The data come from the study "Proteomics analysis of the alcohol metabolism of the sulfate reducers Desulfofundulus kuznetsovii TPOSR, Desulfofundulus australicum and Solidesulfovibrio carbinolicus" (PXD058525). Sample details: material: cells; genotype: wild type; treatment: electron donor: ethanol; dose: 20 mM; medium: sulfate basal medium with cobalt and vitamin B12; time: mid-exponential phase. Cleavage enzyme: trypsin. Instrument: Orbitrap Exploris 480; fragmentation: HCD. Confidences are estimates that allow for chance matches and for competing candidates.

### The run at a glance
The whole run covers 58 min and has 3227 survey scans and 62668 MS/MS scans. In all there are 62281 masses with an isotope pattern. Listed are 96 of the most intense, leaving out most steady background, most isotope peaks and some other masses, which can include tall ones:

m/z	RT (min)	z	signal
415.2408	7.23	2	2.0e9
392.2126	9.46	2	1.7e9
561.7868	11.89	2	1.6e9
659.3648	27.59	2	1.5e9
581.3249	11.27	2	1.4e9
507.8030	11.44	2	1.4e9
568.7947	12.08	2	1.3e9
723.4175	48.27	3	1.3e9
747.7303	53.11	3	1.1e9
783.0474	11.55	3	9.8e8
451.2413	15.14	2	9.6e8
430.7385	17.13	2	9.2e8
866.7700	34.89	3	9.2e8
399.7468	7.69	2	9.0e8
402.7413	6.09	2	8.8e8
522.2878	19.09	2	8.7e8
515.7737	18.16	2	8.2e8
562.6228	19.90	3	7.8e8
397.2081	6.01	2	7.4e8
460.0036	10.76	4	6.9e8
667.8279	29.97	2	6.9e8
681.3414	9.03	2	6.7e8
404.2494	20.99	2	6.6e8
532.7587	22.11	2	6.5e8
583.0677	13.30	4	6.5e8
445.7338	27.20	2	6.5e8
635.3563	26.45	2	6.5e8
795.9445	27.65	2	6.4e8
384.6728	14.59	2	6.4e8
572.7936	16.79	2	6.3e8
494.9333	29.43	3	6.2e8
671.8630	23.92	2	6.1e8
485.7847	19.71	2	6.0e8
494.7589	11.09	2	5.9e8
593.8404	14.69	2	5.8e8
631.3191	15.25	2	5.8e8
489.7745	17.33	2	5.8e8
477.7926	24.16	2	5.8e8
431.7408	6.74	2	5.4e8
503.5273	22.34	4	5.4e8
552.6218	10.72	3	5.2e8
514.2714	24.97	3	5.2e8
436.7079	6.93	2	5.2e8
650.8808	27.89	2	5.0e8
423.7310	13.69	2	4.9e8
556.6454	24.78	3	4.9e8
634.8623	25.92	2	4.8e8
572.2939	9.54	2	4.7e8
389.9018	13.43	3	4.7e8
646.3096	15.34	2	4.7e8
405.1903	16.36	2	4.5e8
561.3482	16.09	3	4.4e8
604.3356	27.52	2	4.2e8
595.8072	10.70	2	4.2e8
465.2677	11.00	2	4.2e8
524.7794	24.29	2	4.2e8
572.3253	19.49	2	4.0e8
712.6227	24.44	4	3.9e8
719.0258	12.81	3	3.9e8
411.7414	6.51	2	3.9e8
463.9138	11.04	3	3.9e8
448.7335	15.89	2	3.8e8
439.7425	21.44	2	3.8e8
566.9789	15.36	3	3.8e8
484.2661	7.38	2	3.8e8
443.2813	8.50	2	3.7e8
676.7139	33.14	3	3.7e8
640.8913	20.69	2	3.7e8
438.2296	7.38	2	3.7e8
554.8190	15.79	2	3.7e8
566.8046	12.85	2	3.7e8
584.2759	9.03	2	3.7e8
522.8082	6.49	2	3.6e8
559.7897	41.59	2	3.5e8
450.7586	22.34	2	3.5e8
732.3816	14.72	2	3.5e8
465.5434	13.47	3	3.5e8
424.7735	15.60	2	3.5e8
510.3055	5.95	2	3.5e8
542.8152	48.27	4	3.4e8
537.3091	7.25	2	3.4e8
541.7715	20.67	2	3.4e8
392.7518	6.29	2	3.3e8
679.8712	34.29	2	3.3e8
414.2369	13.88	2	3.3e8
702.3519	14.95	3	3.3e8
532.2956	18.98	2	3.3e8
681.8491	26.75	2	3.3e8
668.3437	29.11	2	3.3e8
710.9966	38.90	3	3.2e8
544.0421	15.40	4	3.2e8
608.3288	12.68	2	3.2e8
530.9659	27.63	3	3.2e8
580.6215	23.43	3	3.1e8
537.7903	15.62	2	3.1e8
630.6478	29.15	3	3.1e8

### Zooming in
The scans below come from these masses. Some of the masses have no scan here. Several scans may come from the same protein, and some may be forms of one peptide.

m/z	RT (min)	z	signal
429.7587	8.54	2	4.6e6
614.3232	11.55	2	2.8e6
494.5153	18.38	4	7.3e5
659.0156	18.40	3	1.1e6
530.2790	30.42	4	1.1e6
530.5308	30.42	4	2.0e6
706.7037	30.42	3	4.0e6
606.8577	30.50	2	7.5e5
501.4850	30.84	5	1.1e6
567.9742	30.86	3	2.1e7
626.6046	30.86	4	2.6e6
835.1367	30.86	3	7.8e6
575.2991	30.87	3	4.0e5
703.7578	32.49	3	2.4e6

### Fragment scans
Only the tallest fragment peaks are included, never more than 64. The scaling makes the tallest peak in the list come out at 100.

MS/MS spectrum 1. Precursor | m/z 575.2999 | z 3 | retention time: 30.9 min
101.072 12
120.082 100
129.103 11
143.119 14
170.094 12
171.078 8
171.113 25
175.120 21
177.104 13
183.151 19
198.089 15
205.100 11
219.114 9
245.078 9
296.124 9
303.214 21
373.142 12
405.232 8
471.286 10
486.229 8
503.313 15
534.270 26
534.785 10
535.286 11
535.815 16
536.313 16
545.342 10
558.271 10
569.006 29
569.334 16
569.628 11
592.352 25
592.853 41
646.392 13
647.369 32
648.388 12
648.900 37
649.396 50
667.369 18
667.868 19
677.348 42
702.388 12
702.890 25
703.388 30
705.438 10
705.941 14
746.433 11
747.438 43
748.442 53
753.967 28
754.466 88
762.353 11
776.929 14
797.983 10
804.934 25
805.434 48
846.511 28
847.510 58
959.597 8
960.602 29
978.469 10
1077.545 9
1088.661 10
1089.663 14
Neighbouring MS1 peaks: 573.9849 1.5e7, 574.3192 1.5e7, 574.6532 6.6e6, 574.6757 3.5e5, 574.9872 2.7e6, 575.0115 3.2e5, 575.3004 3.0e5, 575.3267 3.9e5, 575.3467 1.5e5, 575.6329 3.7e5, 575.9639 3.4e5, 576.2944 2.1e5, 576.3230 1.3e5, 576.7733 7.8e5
Best match: AGNKGVEAASAVLEMVR, carrying a sodium ion in place of a proton (+21.982 Da) at an undetermined site
Probability correct: 40%
What each peak is: 101.072 (a2), 175.120 (y1), 177.104 (b4-H2O++), 405.232 (y3), 534.270 (y4), 569.628 (precursor-NH3+++), 647.369 (y5), 677.348 (y13++), 746.433 (y6), 978.469 (b11), 1077.545 (b12)

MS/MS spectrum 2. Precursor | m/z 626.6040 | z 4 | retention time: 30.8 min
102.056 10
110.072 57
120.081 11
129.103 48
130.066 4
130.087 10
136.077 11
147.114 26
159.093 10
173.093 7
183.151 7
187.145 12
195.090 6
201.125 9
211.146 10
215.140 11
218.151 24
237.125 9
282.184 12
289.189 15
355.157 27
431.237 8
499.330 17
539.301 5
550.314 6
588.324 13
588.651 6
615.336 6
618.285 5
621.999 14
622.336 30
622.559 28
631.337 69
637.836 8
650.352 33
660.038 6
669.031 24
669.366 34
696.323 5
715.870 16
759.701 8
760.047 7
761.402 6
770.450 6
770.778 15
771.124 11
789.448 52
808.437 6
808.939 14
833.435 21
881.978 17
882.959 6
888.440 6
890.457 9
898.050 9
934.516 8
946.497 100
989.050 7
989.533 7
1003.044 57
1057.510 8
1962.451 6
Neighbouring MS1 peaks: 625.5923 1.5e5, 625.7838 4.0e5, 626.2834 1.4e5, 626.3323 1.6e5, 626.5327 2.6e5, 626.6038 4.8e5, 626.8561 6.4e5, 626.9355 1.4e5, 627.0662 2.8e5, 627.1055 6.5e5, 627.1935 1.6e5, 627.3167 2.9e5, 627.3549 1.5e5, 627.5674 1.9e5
Best match: HGGDRADLTIVRVPGAFEIPLAAK
Probability correct: 90%
What each peak is: 102.056 (imm(E)), 110.072 (imm(H)), 120.081 (imm(F)), 129.103 (y1-H2O), 130.087 (y1-NH3), 147.114 (y1), 183.151 (IP-CO internal), 187.145 (LT-CO internal), 195.090 (b2), 201.125 (y2-NH3), 211.146 (IP internal), 215.140 (LT internal), 218.151 (y2), 282.184 (PLA internal), 289.189 (y3), 355.157 (b7++), 431.237 (b12+++), 499.330 (y5), 539.301 (b16+++), 588.324 (b17+++), 631.337 (b18+++), 637.836 (b12-NH3++), 669.031 (b19+++), 669.366 (b19+++ isotope), 770.450 (y22+++), 770.778 (y22+++ isotope), 789.448 (y23+++), 808.437 (b16++), 881.978 (b17++), 898.050 (y17++), 946.497 (b18++), 1003.044 (b19++)

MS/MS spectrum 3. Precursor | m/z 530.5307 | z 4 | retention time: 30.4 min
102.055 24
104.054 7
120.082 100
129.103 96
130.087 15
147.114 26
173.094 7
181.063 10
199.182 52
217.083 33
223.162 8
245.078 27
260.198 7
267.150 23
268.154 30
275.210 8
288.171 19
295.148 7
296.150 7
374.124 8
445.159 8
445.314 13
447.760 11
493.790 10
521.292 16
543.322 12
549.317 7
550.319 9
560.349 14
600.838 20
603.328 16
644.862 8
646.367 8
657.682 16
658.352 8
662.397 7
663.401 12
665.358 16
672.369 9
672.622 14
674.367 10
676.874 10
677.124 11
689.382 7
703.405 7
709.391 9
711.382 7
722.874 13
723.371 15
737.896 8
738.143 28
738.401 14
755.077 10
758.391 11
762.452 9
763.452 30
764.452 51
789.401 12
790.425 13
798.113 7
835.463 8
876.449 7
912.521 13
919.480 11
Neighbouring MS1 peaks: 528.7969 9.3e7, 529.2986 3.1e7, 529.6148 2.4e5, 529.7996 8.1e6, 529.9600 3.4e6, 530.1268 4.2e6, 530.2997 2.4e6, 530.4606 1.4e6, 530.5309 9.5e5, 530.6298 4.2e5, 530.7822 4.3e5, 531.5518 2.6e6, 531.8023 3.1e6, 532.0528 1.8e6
Best match: FDRLAADEDVERELAQIK picked at isotope +1
Probability correct: 99%
What each peak is: 102.055 (imm(E)), 120.082 (imm(F)), 129.103 (y1-H2O), 130.087 (y1-NH3), 147.114 (y1), 260.198 (y2), 493.790 (y8++), 543.322 (y9++), 600.838 (y10++), 603.328 (b5), 646.367 (a6), 657.682 (y17+++), 665.358 (y11++), 674.367 (b6), 722.874 (y12++), 723.371 (y12++ isotope), 758.391 (y13++), 789.401 (b7)

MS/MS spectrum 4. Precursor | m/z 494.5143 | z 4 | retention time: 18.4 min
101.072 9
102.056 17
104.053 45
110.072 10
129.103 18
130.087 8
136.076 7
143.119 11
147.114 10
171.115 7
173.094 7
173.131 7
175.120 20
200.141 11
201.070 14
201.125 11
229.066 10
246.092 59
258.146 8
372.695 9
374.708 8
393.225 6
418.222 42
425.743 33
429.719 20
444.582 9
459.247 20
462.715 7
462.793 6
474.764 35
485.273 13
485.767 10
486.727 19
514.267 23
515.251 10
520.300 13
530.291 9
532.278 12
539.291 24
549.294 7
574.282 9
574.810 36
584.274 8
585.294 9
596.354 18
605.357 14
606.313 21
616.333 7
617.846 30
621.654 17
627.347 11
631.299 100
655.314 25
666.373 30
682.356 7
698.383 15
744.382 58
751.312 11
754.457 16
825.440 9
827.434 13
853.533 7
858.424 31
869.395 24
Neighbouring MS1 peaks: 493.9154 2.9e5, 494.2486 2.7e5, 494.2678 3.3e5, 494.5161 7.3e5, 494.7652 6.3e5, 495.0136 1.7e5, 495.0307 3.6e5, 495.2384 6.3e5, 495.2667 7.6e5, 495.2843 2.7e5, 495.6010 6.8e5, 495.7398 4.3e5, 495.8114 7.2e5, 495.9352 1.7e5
Best match: IDRLEAEAELSGTTASRR
Probability correct: 90%
What each peak is: 102.056 (imm(E)), 175.120 (y1), 201.125 (a2), 258.146 (LSG internal), 374.708 (y7++), 418.222 (y8++), 474.764 (y9++), 514.267 (b9++), 530.291 (y10-H2O++), 539.291 (y10++), 574.810 (y11++), 627.347 (b5), 698.383 (b6), 827.434 (b7)
Another precursor seems to contribute: MNIGDFHR/2 at m/z 495.24, with 246.092 (b2), 459.247 (y3), 631.299 (y5), 744.382 (y6), 858.424 (y7)

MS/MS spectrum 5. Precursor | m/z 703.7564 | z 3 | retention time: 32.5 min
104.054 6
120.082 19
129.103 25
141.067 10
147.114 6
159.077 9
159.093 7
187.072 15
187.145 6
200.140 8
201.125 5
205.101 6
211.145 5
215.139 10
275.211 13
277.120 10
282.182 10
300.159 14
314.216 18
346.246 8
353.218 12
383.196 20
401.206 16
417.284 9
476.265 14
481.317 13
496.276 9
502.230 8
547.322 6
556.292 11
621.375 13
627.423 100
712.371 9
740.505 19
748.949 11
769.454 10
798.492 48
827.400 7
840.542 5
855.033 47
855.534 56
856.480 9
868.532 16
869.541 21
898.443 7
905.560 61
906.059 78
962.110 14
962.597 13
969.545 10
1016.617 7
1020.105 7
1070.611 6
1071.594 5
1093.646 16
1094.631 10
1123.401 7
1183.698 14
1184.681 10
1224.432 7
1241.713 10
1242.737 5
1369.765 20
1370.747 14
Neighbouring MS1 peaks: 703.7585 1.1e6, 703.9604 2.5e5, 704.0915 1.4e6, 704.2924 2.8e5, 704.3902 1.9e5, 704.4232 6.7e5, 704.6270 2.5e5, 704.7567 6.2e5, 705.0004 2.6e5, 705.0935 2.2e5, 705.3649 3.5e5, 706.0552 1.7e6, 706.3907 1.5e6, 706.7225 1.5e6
Best match: ADLTIVRVPGAFEIPLAAKK
Probability correct: 99%
What each peak is: 120.082 (imm(F)), 129.103 (y1-H2O), 147.114 (y1), 159.077 (a2), 187.072 (b2), 187.145 (LT-CO internal), 200.140 (AK internal), 211.145 (IP internal), 215.139 (LT internal), 275.211 (y2), 277.120 (FE internal), 282.182 (PLA internal), 300.159 (b3), 314.216 (y6++), 346.246 (y3), 353.218 (PLAA internal), 383.196 (b4-H2O), 401.206 (b4), 417.284 (y4), 481.317 (PLAAK internal), 496.276 (b5-H2O), 502.230 (PGAFE internal), 547.322 (b11++), 621.375 (y12++), 627.423 (y6), 740.505 (y7), 748.949 (y14++), 769.454 (b7), 798.492 (y15++), 855.033 (y16++), 855.534 (y16++ isotope), 868.532 (b8), 869.541 (y8), 905.560 (y17++), 906.059 (y17++ isotope), 962.110 (y18++), 1016.617 (y9), 1070.611 (y10-NH3), 1093.646 (b11), 1241.713 (y12), 1369.765 (b13)

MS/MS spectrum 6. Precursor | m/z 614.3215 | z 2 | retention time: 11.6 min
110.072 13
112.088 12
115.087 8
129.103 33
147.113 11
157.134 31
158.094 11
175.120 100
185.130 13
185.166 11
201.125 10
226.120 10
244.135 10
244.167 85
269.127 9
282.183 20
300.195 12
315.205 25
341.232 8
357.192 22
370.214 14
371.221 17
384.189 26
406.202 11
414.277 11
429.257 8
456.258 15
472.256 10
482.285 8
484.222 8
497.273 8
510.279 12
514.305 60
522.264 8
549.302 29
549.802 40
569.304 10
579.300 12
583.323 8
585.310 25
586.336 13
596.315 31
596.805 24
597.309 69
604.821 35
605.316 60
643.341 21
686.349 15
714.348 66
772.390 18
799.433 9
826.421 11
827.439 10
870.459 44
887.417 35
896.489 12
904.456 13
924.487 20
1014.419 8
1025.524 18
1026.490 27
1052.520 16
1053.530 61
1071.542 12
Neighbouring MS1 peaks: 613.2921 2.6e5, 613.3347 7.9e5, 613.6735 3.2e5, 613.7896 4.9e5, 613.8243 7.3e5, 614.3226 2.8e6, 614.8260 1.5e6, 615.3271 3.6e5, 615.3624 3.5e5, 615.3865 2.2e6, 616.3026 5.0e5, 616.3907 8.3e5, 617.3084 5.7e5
Best match: AIRDEEPLER
Probability correct: 99%
What each peak is: 112.088 (imm(R-NH3)), 157.134 (a2), 158.094 (y1-NH3), 175.120 (y1), 185.130 (b2), 341.232 (b3), 406.202 (b7++), 456.258 (b4), 497.273 (y4-NH3), 514.305 (y4), 522.264 (y8++), 605.316 (precursor-H2O++), 643.341 (y5), 686.349 (a6), 714.348 (b6), 772.390 (y6), 887.417 (y7), 896.489 (a8), 924.487 (b8), 1026.490 (y8-NH3), 1053.530 (b9)

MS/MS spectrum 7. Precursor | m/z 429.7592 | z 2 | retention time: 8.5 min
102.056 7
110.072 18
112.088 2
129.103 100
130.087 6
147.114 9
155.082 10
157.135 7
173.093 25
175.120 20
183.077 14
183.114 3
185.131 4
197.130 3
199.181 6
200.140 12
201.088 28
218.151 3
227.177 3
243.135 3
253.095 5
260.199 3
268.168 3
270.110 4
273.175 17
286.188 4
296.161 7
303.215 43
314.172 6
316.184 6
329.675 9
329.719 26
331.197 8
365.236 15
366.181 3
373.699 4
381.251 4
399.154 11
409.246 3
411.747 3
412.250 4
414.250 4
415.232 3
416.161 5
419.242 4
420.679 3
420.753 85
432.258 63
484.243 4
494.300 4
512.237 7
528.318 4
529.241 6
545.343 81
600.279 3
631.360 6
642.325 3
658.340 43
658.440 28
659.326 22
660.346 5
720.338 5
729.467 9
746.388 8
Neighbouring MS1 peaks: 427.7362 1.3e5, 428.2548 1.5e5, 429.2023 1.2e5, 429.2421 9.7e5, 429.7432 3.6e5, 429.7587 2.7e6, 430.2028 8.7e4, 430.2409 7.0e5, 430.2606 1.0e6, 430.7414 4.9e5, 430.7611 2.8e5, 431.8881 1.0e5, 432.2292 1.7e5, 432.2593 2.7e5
Best match: EALLEKR
Probability correct: 90%
What each peak is: 102.056 (a1), 112.088 (imm(R-NH3)), 157.135 (AL-CO internal), 173.093 (a2), 175.120 (y1), 183.077 (b2-H2O), 185.131 (AL internal), 199.181 (LL-CO internal), 201.088 (b2), 227.177 (LL internal), 243.135 (LE internal), 273.175 (y4++), 286.188 (y2-NH3), 296.161 (b3-H2O), 303.215 (y2), 314.172 (b3), 329.719 (y5++), 365.236 (y6++), 409.246 (b4-H2O), 414.250 (y3-H2O), 415.232 (y3-NH3), 420.753 (precursor-H2O++), 432.258 (y3), 528.318 (y4-NH3), 545.343 (y4), 729.467 (y6)

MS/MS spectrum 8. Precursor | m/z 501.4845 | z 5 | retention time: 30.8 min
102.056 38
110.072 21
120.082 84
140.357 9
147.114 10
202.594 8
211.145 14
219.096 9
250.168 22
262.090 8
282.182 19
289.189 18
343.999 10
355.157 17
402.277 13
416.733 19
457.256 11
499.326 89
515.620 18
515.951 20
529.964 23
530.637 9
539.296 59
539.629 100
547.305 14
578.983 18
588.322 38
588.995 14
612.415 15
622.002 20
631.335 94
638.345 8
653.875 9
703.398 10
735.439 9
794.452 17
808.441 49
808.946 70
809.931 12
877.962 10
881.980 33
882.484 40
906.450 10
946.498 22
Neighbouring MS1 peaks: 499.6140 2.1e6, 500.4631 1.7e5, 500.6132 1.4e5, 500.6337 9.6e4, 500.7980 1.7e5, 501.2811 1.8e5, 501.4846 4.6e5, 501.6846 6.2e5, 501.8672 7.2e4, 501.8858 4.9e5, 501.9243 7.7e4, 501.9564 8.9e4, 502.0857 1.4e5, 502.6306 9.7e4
The same neutral mass as scan 2, in a different charge state and at about the same time. Shared peaks include that scan's b16+++, b17++, b17+++, b18++, b18+++, y1, y3 and y5.
Best match: HGGDRADLTIVRVPGAFEIPLAAK
Probability correct: 90%
What each peak is: 102.056 (imm(E)), 110.072 (imm(H)), 120.082 (imm(F)), 147.114 (y1), 211.145 (IP internal), 250.168 (y5++), 282.182 (PLA internal), 289.189 (y3), 355.157 (b7++), 402.277 (y4), 499.326 (y5), 515.620 (b15+++), 515.951 (b15+++ isotope), 539.296 (b16+++), 539.629 (b16+++ isotope), 588.322 (b17+++), 612.415 (y6), 631.335 (b18+++), 808.441 (b16++), 808.946 (b16++ isotope), 881.980 (b17++), 882.484 (b17++ isotope), 946.498 (b18++)

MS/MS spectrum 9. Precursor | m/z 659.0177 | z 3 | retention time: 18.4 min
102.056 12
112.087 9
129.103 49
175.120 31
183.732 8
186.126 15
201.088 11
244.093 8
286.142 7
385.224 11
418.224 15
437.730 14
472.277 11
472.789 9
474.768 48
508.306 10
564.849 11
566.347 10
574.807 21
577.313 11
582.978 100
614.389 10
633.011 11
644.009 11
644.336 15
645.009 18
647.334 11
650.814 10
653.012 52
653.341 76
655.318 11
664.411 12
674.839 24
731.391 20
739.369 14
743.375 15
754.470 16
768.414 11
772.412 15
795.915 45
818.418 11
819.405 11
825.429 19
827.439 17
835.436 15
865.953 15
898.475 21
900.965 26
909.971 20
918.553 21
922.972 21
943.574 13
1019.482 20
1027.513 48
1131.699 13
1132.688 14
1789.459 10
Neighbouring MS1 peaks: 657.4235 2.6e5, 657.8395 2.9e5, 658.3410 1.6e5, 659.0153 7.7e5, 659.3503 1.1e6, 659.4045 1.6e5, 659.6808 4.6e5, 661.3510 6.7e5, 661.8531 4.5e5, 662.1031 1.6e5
The same neutral mass as scan 4, in a different charge state and at about the same time. Recurring here: that scan's b7, y1, y8++, y9++ and y11++.
Best match: IDRLEAEAELSGTTASRR
Probability correct: 90%
What each peak is: 102.056 (imm(E)), 112.087 (imm(R-NH3)), 175.120 (y1), 201.088 (EA internal), 385.224 (b3), 418.224 (y8++), 474.768 (y9++), 574.807 (y11++), 582.978 (y16+++), 653.012 (precursor-H2O+++), 653.341 (precursor-NH3+++), 674.839 (y13++), 731.391 (y7-NH3), 739.369 (y14++), 795.915 (y15++), 818.418 (y8-NH3), 827.439 (b7), 835.436 (y8), 898.475 (b8), 900.965 (b17++), 922.972 (y17-NH3++), 1027.513 (b9)

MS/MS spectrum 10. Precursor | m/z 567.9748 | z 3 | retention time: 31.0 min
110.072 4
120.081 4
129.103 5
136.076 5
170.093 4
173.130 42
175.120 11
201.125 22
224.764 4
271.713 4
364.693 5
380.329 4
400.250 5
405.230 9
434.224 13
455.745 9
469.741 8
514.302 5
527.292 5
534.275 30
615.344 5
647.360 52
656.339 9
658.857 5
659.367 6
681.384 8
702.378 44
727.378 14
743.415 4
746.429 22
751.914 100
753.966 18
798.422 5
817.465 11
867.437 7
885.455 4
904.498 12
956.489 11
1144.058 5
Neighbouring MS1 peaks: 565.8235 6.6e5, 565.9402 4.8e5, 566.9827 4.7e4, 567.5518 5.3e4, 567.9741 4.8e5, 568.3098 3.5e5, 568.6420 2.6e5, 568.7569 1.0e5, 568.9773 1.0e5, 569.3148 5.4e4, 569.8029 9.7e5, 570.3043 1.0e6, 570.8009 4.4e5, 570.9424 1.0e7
Best match: AGNKGVEAASAVLEMVR
Probability correct: 99%
What each peak is: 175.120 (y1), 405.230 (y3), 434.224 (b10-H2O++), 469.741 (b11-H2O++), 527.292 (b6), 534.275 (y4), 647.360 (y5), 656.339 (b7), 727.378 (b8), 746.429 (y6), 798.422 (b9), 817.465 (y7), 867.437 (b10-H2O), 885.455 (b10), 904.498 (y8), 956.489 (b11)

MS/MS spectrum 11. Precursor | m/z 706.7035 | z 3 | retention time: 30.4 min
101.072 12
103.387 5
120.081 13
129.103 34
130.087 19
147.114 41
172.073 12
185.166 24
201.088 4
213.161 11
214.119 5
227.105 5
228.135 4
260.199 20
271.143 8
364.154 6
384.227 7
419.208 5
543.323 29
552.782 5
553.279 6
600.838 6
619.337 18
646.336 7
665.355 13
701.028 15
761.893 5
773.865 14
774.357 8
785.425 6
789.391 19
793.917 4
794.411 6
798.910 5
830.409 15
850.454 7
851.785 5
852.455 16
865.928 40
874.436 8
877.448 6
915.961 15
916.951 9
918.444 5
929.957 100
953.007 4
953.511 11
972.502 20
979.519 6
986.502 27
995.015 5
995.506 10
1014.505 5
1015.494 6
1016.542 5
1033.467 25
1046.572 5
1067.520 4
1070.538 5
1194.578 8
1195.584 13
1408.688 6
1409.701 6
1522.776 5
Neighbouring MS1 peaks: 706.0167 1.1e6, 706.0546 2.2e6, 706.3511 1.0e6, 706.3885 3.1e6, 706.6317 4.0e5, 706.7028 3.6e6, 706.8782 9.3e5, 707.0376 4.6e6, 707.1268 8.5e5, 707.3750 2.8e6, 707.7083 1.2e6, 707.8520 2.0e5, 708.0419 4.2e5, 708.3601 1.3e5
Best match: FDRLAADEDVERELAQIK
Probability correct: 99%
What each peak is: 101.072 (imm(Q)), 120.081 (imm(F)), 129.103 (y1-H2O), 130.087 (y1-NH3), 147.114 (y1), 260.199 (y2), 419.208 (b3), 543.323 (y9++), 600.838 (y10++), 619.337 (y16+++), 665.355 (y11++), 701.028 (precursor-NH3+++), 773.865 (b13++), 789.391 (b7), 793.917 (y14++), 830.409 (b14++), 850.454 (y15++), 865.928 (b15++), 918.444 (b8), 929.957 (b16++), 986.502 (b17++), 1033.467 (b9)

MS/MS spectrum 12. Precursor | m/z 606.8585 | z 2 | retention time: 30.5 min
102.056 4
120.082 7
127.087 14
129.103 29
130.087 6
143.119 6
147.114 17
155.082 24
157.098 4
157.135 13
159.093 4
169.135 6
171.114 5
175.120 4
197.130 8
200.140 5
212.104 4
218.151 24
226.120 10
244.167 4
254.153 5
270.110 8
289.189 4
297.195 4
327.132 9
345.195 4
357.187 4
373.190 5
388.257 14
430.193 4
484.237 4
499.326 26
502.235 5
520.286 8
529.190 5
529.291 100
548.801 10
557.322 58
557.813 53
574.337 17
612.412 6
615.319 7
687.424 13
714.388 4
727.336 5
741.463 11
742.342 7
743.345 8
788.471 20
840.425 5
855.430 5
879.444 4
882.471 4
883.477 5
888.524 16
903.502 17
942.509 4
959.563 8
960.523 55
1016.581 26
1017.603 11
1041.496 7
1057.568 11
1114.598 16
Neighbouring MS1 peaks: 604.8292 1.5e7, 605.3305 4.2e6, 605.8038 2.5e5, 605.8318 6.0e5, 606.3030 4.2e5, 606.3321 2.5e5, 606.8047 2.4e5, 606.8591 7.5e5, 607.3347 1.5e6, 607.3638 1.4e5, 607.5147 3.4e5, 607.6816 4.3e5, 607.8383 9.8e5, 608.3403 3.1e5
Against scan 8, the neutral mass is about 1290.68 Da lighter. Recurring here: that scan's y1, y3, y5 and y6.
Best match: VPGAFEIPLAAK
Probability correct: 99%
What each peak is: 102.056 (imm(E)), 120.082 (imm(F)), 129.103 (y1-H2O), 130.087 (y1-NH3), 147.114 (y1), 169.135 (a2), 197.130 (b2), 200.140 (y2-H2O), 218.151 (y2), 226.120 (PGA internal), 254.153 (b3), 289.189 (y3), 373.190 (PGAF internal), 499.326 (y5), 502.235 (PGAFE internal), 557.322 (y11++), 612.412 (y6), 615.319 (PGAFEI internal), 714.388 (b7), 888.524 (y8), 959.563 (y9), 1016.581 (y10)
Another precursor seems to contribute: VGPGDTLWGIAK/2 at m/z 607.34, with 157.098 (b2), 388.257 (y4), 574.337 (y5), 687.424 (y6), 788.471 (y7), 903.502 (y8), 960.523 (y9), 1057.568 (y10), 1114.598 (y11)

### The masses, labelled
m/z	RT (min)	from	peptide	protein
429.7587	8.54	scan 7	EALLEKR	Phage shock protein A (A0A4P6HHU5)
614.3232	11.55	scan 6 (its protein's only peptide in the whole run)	AIRDEEPLER	Uncharacterized protein (A0A4P6HI42) (rests on one peptide)
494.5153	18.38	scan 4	IDRLEAEAELSGTTASRR	Phage shock protein A (A0A4P6HHU5)
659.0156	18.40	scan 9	IDRLEAEAELSGTTASRR	Phage shock protein A (A0A4P6HHU5)
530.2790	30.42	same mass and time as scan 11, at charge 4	FDRLAADEDVERELAQIK	Phage shock protein A (A0A4P6HHU5)
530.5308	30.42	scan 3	FDRLAADEDVERELAQIK picked at isotope +1	Phage shock protein A (A0A4P6HHU5)
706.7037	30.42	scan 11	FDRLAADEDVERELAQIK	Phage shock protein A (A0A4P6HHU5)
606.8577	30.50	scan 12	VPGAFEIPLAAK	ribH
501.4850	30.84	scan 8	HGGDRADLTIVRVPGAFEIPLAAK	ribH
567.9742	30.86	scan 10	AGNKGVEAASAVLEMVR	ribH
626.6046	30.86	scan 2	HGGDRADLTIVRVPGAFEIPLAAK	ribH
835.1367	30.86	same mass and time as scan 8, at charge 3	HGGDRADLTIVRVPGAFEIPLAAK	ribH
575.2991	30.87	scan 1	AGNKGVEAASAVLEMVR with a sodium ion in place of a proton (+21.982 Da); the site is not settled (only a guess)	ribH, if the peptide is right
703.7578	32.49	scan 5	ADLTIVRVPGAFEIPLAAKK	ribH

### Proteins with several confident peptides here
- Scans 2, 5, 8, 10 and 12: 4 peptides of 6,7-dimethyl-8-ribityllumazine synthase (ribH, A0A4P6I4W3, Solidesulfovibrio carbinolicus). These scans cover residues 44-68 and 135-151 of its 156 residues. Scan 1 may belong here too.
- Scans 3, 4, 7, 9 and 11: 3 peptides of Phage shock protein A (C3Y92_03495, A0A4P6HHU5, Solidesulfovibrio carbinolicus). These scans cover residues 89-95, 175-192 and 204-221 of its 226 residues.